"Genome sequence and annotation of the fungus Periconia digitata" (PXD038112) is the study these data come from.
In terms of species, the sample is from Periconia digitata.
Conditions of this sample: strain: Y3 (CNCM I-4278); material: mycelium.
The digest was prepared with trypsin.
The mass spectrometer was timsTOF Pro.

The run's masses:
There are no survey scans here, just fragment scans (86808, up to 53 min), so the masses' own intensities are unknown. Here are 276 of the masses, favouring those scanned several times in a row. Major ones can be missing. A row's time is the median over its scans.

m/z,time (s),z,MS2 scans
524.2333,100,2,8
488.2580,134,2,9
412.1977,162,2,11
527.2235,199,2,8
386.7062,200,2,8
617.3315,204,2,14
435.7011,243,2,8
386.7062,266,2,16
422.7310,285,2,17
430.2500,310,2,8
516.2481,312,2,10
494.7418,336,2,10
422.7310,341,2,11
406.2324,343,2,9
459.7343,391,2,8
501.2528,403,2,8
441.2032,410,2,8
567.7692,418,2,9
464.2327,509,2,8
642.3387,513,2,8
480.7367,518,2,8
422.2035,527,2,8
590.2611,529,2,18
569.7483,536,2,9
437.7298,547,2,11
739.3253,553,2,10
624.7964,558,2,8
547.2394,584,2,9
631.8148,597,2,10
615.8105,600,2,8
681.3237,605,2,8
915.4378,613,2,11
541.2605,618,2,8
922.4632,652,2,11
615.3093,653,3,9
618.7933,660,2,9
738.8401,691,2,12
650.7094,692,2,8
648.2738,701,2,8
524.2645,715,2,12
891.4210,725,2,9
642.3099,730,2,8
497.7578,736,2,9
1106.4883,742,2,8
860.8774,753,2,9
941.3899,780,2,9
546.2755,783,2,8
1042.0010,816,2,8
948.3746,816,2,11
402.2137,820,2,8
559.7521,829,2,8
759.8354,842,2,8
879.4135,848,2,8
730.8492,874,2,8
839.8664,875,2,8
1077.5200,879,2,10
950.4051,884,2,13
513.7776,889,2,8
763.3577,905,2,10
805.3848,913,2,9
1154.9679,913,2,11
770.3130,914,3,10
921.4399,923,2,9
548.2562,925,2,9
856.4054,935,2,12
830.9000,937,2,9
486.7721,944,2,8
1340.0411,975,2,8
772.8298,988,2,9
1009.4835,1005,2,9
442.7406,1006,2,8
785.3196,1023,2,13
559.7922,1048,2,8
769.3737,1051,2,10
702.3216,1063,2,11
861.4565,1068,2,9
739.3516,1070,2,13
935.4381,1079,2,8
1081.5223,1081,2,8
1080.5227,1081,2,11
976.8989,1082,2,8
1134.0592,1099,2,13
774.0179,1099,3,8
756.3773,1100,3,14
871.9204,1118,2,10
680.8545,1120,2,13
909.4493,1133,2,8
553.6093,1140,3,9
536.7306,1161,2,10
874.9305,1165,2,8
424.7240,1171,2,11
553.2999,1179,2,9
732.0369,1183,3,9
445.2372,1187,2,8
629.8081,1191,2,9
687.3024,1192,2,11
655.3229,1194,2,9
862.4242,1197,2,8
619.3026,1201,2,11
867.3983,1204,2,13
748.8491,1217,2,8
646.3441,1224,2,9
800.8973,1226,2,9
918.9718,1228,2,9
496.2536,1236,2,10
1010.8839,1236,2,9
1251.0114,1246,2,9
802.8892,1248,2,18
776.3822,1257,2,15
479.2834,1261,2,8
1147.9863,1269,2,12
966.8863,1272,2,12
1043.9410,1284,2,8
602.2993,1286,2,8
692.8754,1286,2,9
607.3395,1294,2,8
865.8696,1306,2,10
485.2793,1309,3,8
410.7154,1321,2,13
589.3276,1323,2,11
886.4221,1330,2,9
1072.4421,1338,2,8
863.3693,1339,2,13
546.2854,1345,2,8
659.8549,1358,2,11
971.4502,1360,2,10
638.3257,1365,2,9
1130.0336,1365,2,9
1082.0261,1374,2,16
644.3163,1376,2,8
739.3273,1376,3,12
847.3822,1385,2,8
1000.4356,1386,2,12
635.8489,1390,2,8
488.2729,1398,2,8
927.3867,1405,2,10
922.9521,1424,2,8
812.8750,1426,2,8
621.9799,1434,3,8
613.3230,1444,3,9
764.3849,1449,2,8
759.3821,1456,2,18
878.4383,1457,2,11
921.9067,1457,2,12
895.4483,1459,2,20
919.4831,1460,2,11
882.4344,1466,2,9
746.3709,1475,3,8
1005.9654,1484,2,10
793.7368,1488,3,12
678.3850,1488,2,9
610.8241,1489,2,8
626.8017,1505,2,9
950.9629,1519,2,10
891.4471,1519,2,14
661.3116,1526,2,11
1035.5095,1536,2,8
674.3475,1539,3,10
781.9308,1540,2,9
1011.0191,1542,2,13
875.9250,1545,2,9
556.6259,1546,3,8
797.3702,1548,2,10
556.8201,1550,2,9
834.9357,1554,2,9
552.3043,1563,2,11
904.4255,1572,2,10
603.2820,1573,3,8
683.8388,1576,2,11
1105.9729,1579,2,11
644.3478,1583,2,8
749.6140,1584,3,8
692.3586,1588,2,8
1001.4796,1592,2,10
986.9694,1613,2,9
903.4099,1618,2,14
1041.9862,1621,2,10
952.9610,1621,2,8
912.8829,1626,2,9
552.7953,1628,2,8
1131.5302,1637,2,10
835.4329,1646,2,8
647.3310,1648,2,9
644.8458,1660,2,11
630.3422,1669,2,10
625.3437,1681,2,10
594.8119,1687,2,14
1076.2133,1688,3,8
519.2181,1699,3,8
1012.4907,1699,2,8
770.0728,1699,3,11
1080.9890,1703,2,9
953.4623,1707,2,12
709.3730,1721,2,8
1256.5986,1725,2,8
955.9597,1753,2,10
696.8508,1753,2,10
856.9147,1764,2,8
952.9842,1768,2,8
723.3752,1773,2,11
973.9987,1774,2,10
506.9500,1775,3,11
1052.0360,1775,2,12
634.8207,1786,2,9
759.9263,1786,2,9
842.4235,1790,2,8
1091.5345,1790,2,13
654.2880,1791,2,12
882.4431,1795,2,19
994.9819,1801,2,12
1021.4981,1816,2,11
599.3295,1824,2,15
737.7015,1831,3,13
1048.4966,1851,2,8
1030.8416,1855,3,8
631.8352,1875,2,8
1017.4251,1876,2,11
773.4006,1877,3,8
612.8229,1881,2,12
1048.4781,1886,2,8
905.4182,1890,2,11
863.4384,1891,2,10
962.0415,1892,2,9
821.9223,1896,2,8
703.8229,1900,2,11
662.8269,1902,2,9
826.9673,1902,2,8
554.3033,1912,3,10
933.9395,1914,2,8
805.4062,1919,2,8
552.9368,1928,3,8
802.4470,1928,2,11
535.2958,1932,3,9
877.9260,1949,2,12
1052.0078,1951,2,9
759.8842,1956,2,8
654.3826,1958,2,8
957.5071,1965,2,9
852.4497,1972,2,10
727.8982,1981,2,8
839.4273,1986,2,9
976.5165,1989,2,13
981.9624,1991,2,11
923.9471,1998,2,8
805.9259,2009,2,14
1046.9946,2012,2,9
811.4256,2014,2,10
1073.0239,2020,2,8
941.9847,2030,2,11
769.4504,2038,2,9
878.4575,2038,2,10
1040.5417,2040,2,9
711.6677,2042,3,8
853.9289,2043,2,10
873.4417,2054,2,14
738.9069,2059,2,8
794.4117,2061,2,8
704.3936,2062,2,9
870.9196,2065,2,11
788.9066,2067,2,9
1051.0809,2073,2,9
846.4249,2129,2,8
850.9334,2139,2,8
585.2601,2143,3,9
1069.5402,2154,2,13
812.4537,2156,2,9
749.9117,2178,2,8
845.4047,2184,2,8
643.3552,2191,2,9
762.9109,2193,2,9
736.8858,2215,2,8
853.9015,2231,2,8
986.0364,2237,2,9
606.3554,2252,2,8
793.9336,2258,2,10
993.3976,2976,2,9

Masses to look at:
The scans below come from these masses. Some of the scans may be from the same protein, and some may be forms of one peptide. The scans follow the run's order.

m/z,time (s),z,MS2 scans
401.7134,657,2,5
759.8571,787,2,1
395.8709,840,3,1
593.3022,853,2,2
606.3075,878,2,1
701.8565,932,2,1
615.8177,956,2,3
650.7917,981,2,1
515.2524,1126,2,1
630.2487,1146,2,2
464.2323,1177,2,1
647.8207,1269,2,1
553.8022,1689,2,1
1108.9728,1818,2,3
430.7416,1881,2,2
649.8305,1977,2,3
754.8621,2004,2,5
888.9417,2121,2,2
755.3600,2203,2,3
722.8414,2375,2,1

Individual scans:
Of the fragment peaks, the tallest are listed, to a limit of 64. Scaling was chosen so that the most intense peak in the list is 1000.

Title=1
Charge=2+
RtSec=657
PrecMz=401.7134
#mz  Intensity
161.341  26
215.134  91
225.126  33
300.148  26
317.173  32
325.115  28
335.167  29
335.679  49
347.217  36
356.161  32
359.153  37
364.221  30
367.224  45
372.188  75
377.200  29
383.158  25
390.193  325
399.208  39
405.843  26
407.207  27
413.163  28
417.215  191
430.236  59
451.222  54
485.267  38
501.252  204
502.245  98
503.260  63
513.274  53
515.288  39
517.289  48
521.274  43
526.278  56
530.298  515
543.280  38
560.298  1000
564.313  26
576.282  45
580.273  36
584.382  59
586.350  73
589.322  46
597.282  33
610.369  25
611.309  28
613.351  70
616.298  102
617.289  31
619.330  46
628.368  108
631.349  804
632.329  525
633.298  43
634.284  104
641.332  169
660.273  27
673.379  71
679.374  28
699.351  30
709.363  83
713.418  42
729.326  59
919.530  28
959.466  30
Rank 1: EIGIENK - 0.85
Source protein: W2 domain-containing protein (PDIGIT_LOCUS7824, A0A9W4UEJ7)
Peak assignments:
- b2-18, 225.126
- y3-18, 372.188
- y3, 390.193
- y4-18, 485.267
- y5-17, 543.280
- y5, 560.298
- y6, 673.379

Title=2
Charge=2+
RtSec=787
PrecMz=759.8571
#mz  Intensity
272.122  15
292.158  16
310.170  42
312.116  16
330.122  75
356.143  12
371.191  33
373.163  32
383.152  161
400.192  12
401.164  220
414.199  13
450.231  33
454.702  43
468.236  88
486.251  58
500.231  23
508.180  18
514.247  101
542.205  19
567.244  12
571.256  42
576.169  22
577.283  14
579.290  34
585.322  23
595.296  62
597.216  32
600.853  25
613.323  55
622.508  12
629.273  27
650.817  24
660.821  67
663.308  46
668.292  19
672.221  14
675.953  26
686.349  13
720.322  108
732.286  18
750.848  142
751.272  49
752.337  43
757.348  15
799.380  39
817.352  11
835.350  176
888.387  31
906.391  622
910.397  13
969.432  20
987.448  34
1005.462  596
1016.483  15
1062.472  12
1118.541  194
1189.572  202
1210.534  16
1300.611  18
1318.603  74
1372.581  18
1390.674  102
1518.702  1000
Rank 1: EAEAIVAN(deam)GSHEYK - 0.99
Source protein: phenylalanine--tRNA ligase (PDIGIT_LOCUS7773, A0A9W4UGQ9)
Peak assignments:
- internal AEA, 272.122
- y2, 310.170
- b3-18, 312.116
- b3, 330.122
- b4-18, 383.152
- b4, 401.164
- a5, 486.251
- b5, 514.247
- a6, 585.322
- y11(2+), 595.296
- b6, 613.323
- y12-18(2+), 650.817
- y5, 663.308
- y6, 720.322
- p-18(2+), 750.848
- b8, 799.380
- y7-18, 817.352
- y7, 835.350
- y8-18, 888.387
- y8, 906.391
- y9-18, 987.448
- y9, 1005.462
- b11-18, 1062.472
- y10, 1118.541
- y11, 1189.572
- y12-18, 1300.611
- y12, 1318.603
- b13, 1372.581
- p, 1518.702

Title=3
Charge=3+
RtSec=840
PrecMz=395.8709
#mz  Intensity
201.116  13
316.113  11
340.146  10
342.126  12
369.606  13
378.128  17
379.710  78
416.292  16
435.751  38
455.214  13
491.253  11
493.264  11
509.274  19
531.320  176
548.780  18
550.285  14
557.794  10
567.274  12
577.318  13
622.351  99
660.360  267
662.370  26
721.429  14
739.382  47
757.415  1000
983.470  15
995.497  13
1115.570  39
Rank 1: AEDLPEDLKR - 0.99
Source protein: W2 domain-containing protein (PDIGIT_LOCUS7824, A0A9W4UEJ7)
Peak assignments:
- b3, 316.113
- internal PED, 342.126
- y3, 416.292
- y7(2+), 435.751
- y8(2+), 493.264
- y4, 531.320
- y9-18(2+), 548.780
- y5, 660.360
- y6, 757.415

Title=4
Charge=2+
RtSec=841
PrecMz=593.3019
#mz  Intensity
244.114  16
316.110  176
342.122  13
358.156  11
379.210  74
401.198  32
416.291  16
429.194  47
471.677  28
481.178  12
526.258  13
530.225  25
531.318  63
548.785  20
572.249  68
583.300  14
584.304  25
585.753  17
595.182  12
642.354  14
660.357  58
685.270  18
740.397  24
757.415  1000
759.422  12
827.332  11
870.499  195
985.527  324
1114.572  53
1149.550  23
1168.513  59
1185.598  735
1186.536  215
The same neutral mass as scan 3, in a different charge state and at about the same time. The peaks in common include scan 3's b3, y3, y4, y5 and y6.
Rank 1: AEDLPEDLKR - 0.99
Source protein: W2 domain-containing protein (PDIGIT_LOCUS7824, A0A9W4UEJ7)
Peak assignments:
- b3, 316.110
- internal EDL, 358.156
- y6(2+), 379.210
- a4, 401.198
- y3, 416.291
- b4, 429.194
- b5, 526.258
- y4, 531.318
- y9-18(2+), 548.785
- internal PEDLK, 583.300
- p-18(2+), 584.304
- y5-18, 642.354
- y5, 660.357
- y6-17, 740.397
- y6, 757.415
- y7, 870.499
- y8, 985.527
- y9, 1114.572
- p, 1185.598

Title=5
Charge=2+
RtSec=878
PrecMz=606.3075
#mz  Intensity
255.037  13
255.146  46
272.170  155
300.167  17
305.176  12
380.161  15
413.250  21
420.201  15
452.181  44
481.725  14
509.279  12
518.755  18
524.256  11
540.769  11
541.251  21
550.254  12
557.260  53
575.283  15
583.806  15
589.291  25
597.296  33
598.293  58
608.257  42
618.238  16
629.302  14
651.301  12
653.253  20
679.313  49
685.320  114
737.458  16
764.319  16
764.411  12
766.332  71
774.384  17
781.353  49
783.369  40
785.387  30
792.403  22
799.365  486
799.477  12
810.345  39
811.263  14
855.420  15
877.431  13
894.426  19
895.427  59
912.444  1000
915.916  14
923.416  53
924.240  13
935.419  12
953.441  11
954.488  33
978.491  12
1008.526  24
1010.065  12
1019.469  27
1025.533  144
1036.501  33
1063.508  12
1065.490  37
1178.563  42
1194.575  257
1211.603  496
Rank 1: WIINGAHDASK - 0.99
Source protein: W2 domain-containing protein (PDIGIT_LOCUS7824, A0A9W4UEJ7)
Peak assignments:
- a2, 272.170
- b2, 300.167
- y3, 305.176
- internal NGAH, 380.161
- b3, 413.250
- y4, 420.201
- b4-18, 509.279
- b10-18(2+), 524.256
- y5, 557.260
- p-18(2+), 597.296
- y7, 685.320
- a7, 764.411
- b7-18, 774.384
- y8-18, 781.353
- b7, 792.403
- y8, 799.365
- y9-18, 894.426
- y9-17, 895.427
- y9, 912.444
- b9, 978.491
- y10-17, 1008.526
- y10, 1025.533
- b10, 1065.490
- p, 1211.603

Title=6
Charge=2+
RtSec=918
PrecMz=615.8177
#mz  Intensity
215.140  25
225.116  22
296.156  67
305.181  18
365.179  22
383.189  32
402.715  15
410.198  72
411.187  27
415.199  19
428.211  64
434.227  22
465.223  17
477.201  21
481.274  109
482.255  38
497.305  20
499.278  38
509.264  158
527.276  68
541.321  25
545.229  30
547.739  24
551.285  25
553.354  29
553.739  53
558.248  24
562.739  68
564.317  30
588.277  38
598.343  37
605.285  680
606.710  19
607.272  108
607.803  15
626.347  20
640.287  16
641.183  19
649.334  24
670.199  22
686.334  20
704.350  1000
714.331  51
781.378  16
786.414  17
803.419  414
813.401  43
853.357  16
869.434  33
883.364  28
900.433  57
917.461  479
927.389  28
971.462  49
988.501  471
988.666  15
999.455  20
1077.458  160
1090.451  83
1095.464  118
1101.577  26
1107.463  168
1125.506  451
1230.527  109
Rank 1: ELANVVGNESAK - 0.99
Source protein: phenylalanine--tRNA ligase (PDIGIT_LOCUS7773, A0A9W4UGQ9)
Peak assignments:
- a2, 215.140
- b3-18, 296.156
- y3, 305.181
- b4-18, 410.198
- b4-17, 411.187
- b4, 428.211
- y4, 434.227
- b5-18, 509.264
- b5, 527.276
- y6, 605.285
- b6, 626.347
- y7-18, 686.334
- y7, 704.350
- y8, 803.419
- y9-17, 900.433
- y9, 917.461
- y10-17, 971.462
- y10, 988.501
- y11, 1101.577

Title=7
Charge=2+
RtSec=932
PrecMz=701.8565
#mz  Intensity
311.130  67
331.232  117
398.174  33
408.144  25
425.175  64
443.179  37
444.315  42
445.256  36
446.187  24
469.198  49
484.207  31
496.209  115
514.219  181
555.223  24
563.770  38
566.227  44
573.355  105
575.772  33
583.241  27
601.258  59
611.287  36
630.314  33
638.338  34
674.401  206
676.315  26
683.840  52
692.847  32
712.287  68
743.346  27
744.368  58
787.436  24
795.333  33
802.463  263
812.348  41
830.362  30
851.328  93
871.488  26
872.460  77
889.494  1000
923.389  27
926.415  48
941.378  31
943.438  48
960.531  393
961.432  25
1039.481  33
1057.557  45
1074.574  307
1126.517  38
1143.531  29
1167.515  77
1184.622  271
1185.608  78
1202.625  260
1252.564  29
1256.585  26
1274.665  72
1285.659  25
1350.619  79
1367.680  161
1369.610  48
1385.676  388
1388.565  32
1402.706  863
Rank 1: EAQNASQTELAIK - 0.99
Source protein: Uncharacterized protein (PDIGIT_LOCUS5132, A0A9W4UD41)
Peak assignments:
- b3-18, 311.130
- y3, 331.232
- b4-18, 425.175
- b4, 443.179
- y4, 444.315
- y8(2+), 445.256
- internal SQTE, 446.187
- b5-18, 496.209
- b5, 514.219
- y5, 573.355
- b6-18, 583.241
- b6, 601.258
- y6, 674.401
- p-18(2+), 692.847
- b7-17, 712.287
- y7, 802.463
- b8-18, 812.348
- b8, 830.362
- y8-18, 871.488
- y8-17, 872.460
- y8, 889.494
- b9-18, 941.378
- y9, 960.531
- y10-17, 1057.557
- y10, 1074.574
- b11-17, 1126.517
- b11, 1143.531
- y11-18, 1184.622
- y11-17, 1185.608
- y11, 1202.625
- b12, 1256.585
- p, 1402.706

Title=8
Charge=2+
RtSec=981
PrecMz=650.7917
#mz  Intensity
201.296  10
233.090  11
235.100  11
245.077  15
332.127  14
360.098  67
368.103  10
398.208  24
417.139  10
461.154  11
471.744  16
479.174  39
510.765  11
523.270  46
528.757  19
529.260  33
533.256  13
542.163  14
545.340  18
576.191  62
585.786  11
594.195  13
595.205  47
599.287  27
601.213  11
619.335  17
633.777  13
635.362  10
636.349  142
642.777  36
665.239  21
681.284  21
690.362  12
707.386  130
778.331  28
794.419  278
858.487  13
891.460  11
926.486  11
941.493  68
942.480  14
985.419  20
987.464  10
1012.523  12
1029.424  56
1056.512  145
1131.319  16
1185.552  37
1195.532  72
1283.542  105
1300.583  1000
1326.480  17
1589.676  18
Rank 1: DEDFSALNHPR - 0.99
Source protein: Uncharacterized protein (PDIGIT_LOCUS5132, A0A9W4UD41)
Peak assignments:
- b2, 245.077
- b3, 360.098
- internal EDFS, 479.174
- y4, 523.270
- y9(2+), 528.757
- b5-18, 576.191
- b5, 594.195
- y5-17, 619.335
- y5, 636.349
- b6, 665.239
- y6-17, 690.362
- y6, 707.386
- b7, 778.331
- y7, 794.419
- y8, 941.493
- b9, 1029.424
- y9, 1056.512
- y10, 1185.552
- p, 1300.583

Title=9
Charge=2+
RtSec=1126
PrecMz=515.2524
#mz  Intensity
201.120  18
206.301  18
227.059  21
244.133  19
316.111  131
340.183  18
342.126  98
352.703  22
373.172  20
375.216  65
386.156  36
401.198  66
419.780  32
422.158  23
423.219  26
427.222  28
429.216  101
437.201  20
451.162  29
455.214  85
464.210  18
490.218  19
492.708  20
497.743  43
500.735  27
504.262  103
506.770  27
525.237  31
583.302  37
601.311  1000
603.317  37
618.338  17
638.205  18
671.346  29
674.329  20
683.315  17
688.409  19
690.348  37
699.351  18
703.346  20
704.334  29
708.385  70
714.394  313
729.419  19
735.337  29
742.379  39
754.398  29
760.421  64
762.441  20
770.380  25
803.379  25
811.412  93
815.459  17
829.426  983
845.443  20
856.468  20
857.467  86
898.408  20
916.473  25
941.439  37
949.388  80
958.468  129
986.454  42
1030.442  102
Relative to scan 4, the neutral mass is about 156.10 Da lighter. Recurring here: that scan's b3. Moved by the same mass: scan 4's y4 to 375.216 (y3 here), y5 to 504.262 (y4 here), y6 to 601.311 (y5 here), y7 to 714.394 (y6 here), y8 to 829.426 (y7 here).
Rank 1: AEDLPEDLK - 0.99
Source protein: W2 domain-containing protein (PDIGIT_LOCUS7824, A0A9W4UEJ7)
Peak assignments:
- b3, 316.111
- internal LPE, 340.183
- internal PED, 342.126
- y3, 375.216
- y4, 504.262
- y5-18, 583.302
- y5, 601.311
- y6, 714.394
- y7-18, 811.412
- y7, 829.426
- y8-17, 941.439
- y8, 958.468

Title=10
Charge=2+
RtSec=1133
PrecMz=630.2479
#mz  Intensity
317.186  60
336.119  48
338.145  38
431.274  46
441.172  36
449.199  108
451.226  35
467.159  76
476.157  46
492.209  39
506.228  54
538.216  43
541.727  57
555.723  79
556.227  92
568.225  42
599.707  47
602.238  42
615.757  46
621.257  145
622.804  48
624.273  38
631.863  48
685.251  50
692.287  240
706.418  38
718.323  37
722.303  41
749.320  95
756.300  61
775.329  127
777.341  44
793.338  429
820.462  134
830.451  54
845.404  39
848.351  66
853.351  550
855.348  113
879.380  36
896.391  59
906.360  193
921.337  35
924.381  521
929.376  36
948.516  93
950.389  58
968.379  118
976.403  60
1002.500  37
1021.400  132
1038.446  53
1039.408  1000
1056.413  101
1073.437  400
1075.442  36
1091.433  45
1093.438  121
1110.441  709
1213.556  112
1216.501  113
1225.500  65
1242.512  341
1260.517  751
Rank 1: ADPAHEATMDAM - 0.99
Source protein: phenylalanine--tRNA ligase (PDIGIT_LOCUS7773, A0A9W4UGQ9)
Peak assignments:
- y3, 336.119
- internal AHE, 338.145
- y4, 467.159
- b5, 492.209
- internal PAHEA, 506.228
- b11(2+), 555.723
- b11(2+) M+1, 556.227
- b6, 621.257
- b7, 692.287
- b8-18, 775.329
- b8, 793.338
- a9, 896.391
- b9-18, 906.360
- b9, 924.381
- b10-18, 1021.400
- b10, 1039.408
- y10, 1073.437
- b11, 1110.441

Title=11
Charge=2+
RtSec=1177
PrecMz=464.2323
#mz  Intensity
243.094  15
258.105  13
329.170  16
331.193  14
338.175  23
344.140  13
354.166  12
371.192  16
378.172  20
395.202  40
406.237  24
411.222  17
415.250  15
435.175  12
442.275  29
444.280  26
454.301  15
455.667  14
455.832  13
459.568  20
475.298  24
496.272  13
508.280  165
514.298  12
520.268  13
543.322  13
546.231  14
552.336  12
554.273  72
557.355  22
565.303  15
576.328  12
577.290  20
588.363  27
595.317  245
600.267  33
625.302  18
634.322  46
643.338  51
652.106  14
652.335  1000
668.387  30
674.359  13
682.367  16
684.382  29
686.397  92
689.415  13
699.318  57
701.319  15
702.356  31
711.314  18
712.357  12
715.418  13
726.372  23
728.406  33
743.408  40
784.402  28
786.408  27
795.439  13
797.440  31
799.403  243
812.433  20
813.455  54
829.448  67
Rank 1: GAFGSIGYR - 0.99
Source protein: phenylalanine--tRNA ligase (PDIGIT_LOCUS7773, A0A9W4UGQ9)
Peak assignments:
- y2, 338.175
- y3-17, 378.172
- y3, 395.202
- y4, 508.280
- y5, 595.317
- y6-18, 634.322
- y6, 652.335
- y7, 799.403

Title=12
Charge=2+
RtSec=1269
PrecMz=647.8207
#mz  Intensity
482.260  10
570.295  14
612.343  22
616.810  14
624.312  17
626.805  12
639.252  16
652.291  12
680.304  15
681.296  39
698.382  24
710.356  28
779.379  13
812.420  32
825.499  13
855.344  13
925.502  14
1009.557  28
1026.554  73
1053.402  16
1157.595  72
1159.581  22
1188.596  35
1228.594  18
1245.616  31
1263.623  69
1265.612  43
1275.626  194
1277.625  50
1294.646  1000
Rank 1: HMTLNLPEPSR - 0.90
Source protein: Uncharacterized protein (PDIGIT_LOCUS5132, A0A9W4UD41)
Peak assignments:
- y10-18(2+), 570.295
- y6, 698.382
- b6, 710.356
- y7, 812.420
- y8, 925.502
- y9, 1026.554
- y10, 1157.595
- p, 1294.646

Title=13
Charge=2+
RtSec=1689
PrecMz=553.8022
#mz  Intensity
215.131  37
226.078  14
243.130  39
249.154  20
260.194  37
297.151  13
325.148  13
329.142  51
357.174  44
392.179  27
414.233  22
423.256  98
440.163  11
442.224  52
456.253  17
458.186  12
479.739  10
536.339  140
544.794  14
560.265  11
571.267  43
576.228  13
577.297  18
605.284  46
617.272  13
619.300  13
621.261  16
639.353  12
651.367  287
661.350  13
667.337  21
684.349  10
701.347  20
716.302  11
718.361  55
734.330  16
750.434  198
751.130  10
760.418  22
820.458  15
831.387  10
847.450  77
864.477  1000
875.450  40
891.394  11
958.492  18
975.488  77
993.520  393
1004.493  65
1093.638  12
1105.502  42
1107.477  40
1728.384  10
Rank 1: LENVDIYLK - 0.99
Source protein: W2 domain-containing protein (PDIGIT_LOCUS7824, A0A9W4UEJ7)
Peak assignments:
- b2, 243.130
- y2, 260.194
- internal NVD, 329.142
- b3, 357.174
- internal DIY, 392.179
- y3, 423.256
- internal NVDI, 442.224
- internal ENVD, 458.186
- y4, 536.339
- p-18(2+), 544.794
- b5, 571.267
- y5, 651.367
- b6, 684.349
- y6, 750.434
- y7-17, 847.450
- y7, 864.477
- y8, 993.520

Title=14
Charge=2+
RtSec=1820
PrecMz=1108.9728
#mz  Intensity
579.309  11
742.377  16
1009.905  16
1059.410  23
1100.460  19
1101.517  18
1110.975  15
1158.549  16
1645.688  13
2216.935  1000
Rank 1: VVEDEDGDAEGGGSSAYDLFGK - 0.90
Source protein: W2 domain-containing protein (PDIGIT_LOCUS7824, A0A9W4UEJ7)
Peak assignments:
- y5, 579.309
- y6, 742.377
- y20(2+), 1009.905
- b10, 1059.410
- p-17(2+), 1100.460
- y11, 1101.517
- y12, 1158.549
- y17, 1645.688
- p, 2216.935

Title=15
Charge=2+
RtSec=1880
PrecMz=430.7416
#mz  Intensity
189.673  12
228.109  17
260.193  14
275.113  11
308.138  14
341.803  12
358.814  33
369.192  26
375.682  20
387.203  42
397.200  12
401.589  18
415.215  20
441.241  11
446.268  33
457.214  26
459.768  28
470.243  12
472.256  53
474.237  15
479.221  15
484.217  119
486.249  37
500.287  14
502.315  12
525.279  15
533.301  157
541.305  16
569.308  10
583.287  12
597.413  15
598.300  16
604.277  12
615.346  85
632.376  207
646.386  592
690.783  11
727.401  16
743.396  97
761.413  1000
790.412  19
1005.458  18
Rank 1: VDLSWIK - 0.99
Source protein: phenylalanine--tRNA ligase (PDIGIT_LOCUS7773, A0A9W4UGQ9)
Peak assignments:
- y2, 260.193
- b4-18, 397.200
- b4, 415.215
- y3, 446.268
- y4, 533.301
- b5-18, 583.287
- y5, 646.386
- y6-18, 743.396
- y6, 761.413

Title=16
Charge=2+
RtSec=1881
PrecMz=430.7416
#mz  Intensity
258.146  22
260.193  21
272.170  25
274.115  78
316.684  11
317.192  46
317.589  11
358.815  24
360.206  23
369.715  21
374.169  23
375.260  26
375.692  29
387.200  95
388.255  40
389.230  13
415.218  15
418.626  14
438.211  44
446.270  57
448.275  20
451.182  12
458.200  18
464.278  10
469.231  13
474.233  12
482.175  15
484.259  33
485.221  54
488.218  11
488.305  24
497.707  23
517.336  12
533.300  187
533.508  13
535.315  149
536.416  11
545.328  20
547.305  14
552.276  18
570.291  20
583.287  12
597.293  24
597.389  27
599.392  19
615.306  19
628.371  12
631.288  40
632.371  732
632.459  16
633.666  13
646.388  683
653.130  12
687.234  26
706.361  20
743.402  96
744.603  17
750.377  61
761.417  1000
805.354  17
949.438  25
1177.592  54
The same precursor as scan 15 and at about the same time. Recurring here: that scan's b4, y2, y3, y4, y5 and y6.
Rank 1: VDLSWIK - 0.99
Source protein: phenylalanine--tRNA ligase (PDIGIT_LOCUS7773, A0A9W4UGQ9)
Peak assignments:
- y4-18(2+), 258.146
- y2, 260.193
- internal SW, 274.115
- internal LSW, 387.200
- b4, 415.218
- y3, 446.270
- y4, 533.300
- b5-18, 583.287
- y5-18, 628.371
- y5, 646.388
- y6-18, 743.402
- y6, 761.417

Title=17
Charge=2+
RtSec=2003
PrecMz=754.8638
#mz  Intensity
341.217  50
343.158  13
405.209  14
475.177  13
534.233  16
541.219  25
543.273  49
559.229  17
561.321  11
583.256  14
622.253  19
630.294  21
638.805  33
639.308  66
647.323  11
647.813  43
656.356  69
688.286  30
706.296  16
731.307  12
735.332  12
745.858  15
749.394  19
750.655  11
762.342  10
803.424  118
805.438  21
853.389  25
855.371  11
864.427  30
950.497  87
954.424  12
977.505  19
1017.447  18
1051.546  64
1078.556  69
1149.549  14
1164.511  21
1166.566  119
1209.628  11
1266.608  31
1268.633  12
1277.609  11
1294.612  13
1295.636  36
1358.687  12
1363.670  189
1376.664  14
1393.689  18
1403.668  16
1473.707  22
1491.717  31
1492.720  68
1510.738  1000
Rank 1: DVQDTFFISDPPK - 0.99
Source protein: phenylalanine--tRNA ligase (PDIGIT_LOCUS7773, A0A9W4UGQ9)
Peak assignments:
- y3, 341.217
- b3, 343.158
- b5-18, 541.219
- y5, 543.273
- b5, 559.229
- y11-18(2+), 638.805
- y11-17(2+), 639.308
- y11(2+), 647.813
- y6, 656.356
- b6-18, 688.286
- b6, 706.296
- p-18(2+), 745.858
- y7, 803.424
- y8, 950.497
- y9, 1051.546
- y10-17, 1149.549
- y10, 1166.566
- y11-17, 1277.609
- y11, 1294.612
- y12-17, 1376.664
- y12, 1393.689

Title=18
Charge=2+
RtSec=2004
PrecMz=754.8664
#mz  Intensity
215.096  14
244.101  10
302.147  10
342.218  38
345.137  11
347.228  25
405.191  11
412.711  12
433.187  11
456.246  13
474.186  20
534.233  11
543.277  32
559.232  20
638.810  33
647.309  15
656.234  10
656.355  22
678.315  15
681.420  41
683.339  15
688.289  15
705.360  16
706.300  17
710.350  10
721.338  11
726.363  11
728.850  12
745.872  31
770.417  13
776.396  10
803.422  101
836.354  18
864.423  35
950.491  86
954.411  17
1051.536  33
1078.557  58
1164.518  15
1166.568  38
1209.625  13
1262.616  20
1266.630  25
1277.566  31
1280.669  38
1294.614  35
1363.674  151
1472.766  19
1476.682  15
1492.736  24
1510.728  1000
The same precursor as scan 17 and at about the same time. Shared peaks include that scan's b6, y5, y6, y7, y8, y9, y10 and y11.
Rank 1: DVQDTFFISDPPK - 0.99
Source protein: phenylalanine--tRNA ligase (PDIGIT_LOCUS7773, A0A9W4UGQ9)
Peak assignments:
- internal QDT, 345.137
- y4, 456.246
- y5, 543.277
- b5, 559.232
- y11-18(2+), 638.810
- y6, 656.355
- b6-18, 688.289
- b6, 706.300
- y7, 803.422
- b7-17, 836.354
- y8, 950.491
- y9, 1051.536
- y10, 1166.568
- y11, 1294.614

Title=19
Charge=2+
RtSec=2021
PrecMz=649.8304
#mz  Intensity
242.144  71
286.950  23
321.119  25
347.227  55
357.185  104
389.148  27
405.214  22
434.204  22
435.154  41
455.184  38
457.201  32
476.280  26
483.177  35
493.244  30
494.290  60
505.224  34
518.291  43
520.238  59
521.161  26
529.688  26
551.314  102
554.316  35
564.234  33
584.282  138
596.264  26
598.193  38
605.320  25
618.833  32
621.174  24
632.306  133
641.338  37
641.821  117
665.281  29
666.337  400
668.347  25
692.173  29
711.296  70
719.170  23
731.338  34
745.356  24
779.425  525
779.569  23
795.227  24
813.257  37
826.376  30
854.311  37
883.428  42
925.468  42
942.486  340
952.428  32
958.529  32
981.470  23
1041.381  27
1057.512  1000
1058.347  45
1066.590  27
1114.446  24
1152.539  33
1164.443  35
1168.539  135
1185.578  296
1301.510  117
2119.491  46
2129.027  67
Rank 1: LQDYLDGFISK - 0.99
Source protein: W2 domain-containing protein (PDIGIT_LOCUS7824, A0A9W4UEJ7)
Peak assignments:
- b2, 242.144
- y3, 347.227
- y4-18, 476.280
- y4, 494.290
- b4, 520.238
- y5, 551.314
- y10-18(2+), 584.282
- y6, 666.337
- y7, 779.425
- y8-17, 925.468
- y8, 942.486
- b8, 952.428
- y9, 1057.512
- b10, 1152.539
- y10-17, 1168.539
- y10, 1185.578

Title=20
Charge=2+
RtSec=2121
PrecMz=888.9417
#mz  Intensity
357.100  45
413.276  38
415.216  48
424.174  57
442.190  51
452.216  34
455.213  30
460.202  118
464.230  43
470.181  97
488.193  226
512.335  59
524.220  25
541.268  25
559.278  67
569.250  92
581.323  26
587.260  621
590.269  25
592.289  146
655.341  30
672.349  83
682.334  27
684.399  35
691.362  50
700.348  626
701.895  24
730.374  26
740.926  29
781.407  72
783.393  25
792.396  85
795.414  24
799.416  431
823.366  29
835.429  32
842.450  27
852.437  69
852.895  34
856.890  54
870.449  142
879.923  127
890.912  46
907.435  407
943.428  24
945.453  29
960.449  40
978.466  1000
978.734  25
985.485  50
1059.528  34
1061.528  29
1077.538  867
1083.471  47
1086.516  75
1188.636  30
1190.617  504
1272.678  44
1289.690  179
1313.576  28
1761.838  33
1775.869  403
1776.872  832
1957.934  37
Rank 1: DGDSLVLVADTVQDTTK - 0.99
Source protein: phenylalanine--tRNA ligase (PDIGIT_LOCUS7773, A0A9W4UGQ9)
Peak assignments:
- b4-18, 357.100
- internal SLVL, 413.276
- internal DSLV, 415.216
- a5, 460.202
- y4, 464.230
- b5-18, 470.181
- b5, 488.193
- b6-18, 569.250
- b6, 587.260
- y5, 592.289
- a7, 672.349
- b7-18, 682.334
- y6, 691.362
- b7, 700.348
- y13(2+), 701.895
- b8-18, 781.407
- y7, 792.396
- b8, 799.416
- a9, 842.450
- b9-18, 852.437
- b9, 870.449
- p-18(2+), 879.923
- y8, 907.435
- y9-18, 960.449
- y9, 978.466
- b10, 985.485
- y10-18, 1059.528
- y10, 1077.538
- b11, 1086.516
- y11, 1190.617
- y12-17, 1272.678
- y12, 1289.690
- p, 1776.872

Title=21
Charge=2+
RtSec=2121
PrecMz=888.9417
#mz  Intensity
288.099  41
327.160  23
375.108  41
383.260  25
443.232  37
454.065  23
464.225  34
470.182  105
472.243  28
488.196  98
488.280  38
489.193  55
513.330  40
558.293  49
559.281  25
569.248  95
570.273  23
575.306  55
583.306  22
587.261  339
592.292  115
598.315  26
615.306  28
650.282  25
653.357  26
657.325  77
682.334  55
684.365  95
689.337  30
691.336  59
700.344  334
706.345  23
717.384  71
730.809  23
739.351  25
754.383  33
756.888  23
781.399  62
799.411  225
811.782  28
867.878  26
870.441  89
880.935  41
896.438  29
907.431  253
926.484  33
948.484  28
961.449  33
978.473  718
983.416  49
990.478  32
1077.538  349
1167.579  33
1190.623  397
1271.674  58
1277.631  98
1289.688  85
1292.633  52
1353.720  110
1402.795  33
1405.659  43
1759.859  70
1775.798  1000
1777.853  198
Same precursor as scan 20 and at about the same time. The peaks in common include that scan's b9, y4, y5, y8, y9, y10, y11 and y12.
Rank 1: DGDSLVLVADTVQDTTK - 0.90
Source protein: phenylalanine--tRNA ligase (PDIGIT_LOCUS7773, A0A9W4UGQ9)
Peak assignments:
- b4, 375.108
- internal VLVA, 383.260
- y4, 464.225
- b5-18, 470.182
- b5, 488.196
- b6-18, 569.248
- b6, 587.261
- y5, 592.292
- b7-18, 682.334
- b7, 700.344
- b8-18, 781.399
- b8, 799.411
- b9, 870.441
- y8, 907.431
- y9-17, 961.449
- y9, 978.473
- y10, 1077.538
- b12-18, 1167.579
- y11, 1190.623
- y12-18, 1271.674
- y12, 1289.688
- y13, 1402.795

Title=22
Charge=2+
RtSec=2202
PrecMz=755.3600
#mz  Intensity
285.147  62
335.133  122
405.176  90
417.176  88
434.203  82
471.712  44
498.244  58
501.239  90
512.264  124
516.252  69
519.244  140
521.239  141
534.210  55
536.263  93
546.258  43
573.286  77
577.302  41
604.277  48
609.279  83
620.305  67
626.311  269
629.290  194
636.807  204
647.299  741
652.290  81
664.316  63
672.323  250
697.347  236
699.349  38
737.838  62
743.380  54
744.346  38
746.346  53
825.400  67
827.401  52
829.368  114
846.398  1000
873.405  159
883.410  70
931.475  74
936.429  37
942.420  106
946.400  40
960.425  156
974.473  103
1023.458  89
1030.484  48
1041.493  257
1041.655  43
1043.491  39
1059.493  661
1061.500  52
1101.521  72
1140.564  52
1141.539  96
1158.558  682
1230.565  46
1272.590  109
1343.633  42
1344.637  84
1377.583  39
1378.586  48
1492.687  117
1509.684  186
Rank 1: no peptide assigned

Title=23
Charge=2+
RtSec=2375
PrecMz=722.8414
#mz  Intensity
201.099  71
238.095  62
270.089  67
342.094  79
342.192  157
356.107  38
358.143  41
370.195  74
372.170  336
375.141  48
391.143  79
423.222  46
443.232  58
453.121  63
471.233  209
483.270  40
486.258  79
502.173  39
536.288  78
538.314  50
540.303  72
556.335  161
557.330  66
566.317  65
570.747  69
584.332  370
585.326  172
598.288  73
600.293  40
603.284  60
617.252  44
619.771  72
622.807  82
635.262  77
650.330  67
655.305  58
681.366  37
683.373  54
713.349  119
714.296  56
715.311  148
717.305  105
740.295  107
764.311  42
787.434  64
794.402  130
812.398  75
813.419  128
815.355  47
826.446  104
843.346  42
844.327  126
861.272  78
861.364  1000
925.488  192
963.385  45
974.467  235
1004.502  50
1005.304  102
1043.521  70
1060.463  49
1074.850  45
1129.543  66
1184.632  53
Rank 1: ELEVLPMLEQDE - 0.99
Source protein: Uncharacterized protein (PDIGIT_LOCUS5132, A0A9W4UD41)
Peak assignments:
- b3, 372.170
- y3, 391.143
- y4-18, 502.173
- a5, 556.335
- b5-18, 566.317
- b5, 584.332
- y6, 764.311
- b7-18, 794.402
- y7-18, 843.346
- y7-17, 844.327
- y7, 861.364
- b8, 925.488
- y8, 974.467

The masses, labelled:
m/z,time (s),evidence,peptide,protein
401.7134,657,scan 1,EIGIENK,W2 domain-containing protein (A0A9W4UEJ7)
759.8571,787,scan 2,EAEAIVAN(deam)GSHEYK,phenylalanine--tRNA ligase (A0A9W4UGQ9)
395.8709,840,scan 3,AEDLPEDLKR,W2 domain-containing protein (A0A9W4UEJ7)
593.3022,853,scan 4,AEDLPEDLKR,W2 domain-containing protein (A0A9W4UEJ7)
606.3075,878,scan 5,WIINGAHDASK,W2 domain-containing protein (A0A9W4UEJ7)
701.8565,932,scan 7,EAQNASQTELAIK,Uncharacterized protein (A0A9W4UD41)
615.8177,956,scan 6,ELANVVGNESAK,phenylalanine--tRNA ligase (A0A9W4UGQ9)
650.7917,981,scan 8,DEDFSALNHPR,Uncharacterized protein (A0A9W4UD41)
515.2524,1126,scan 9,AEDLPEDLK,W2 domain-containing protein (A0A9W4UEJ7)
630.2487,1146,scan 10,ADPAHEATMDAM,phenylalanine--tRNA ligase (A0A9W4UGQ9)
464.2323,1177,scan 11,GAFGSIGYR,phenylalanine--tRNA ligase (A0A9W4UGQ9)
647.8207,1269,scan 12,HMTLNLPEPSR,Uncharacterized protein (A0A9W4UD41)
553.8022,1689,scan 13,LENVDIYLK,W2 domain-containing protein (A0A9W4UEJ7)
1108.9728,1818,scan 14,VVEDEDGDAEGGGSSAYDLFGK,W2 domain-containing protein (A0A9W4UEJ7)
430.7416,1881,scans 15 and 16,VDLSWIK,phenylalanine--tRNA ligase (A0A9W4UGQ9)
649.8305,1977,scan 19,LQDYLDGFISK,W2 domain-containing protein (A0A9W4UEJ7)
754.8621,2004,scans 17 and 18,DVQDTFFISDPPK,phenylalanine--tRNA ligase (A0A9W4UGQ9)
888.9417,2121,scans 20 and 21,DGDSLVLVADTVQDTTK,phenylalanine--tRNA ligase (A0A9W4UGQ9)
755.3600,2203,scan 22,unknown,-
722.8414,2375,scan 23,ELEVLPMLEQDE,Uncharacterized protein (A0A9W4UD41)

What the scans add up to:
- Scans 1, 3, 4, 5, 9, 13, 14 and 19: 7 peptides of W2 domain-containing protein (PDIGIT_LOCUS7824, A0A9W4UEJ7). These scans cover residues 75-96, 238-247, 250-271, 286-294 and 297-303 of its 427 residues.
- Scans 2, 6, 10, 11, 15, 16, 17, 18, 20 and 21: 7 peptides of phenylalanine--tRNA ligase (PDIGIT_LOCUS7773, A0A9W4UGQ9). These scans cover residues 76-89, 104-115, 130-146, 280-292, 298-309, 346-354 and 523-529 of its 539 residues.
- Scans 7, 8, 12 and 23: 4 peptides of Uncharacterized protein (PDIGIT_LOCUS5132, A0A9W4UD41). These scans cover residues 174-184, 299-309, 325-337 and 368-379 of its 379 residues.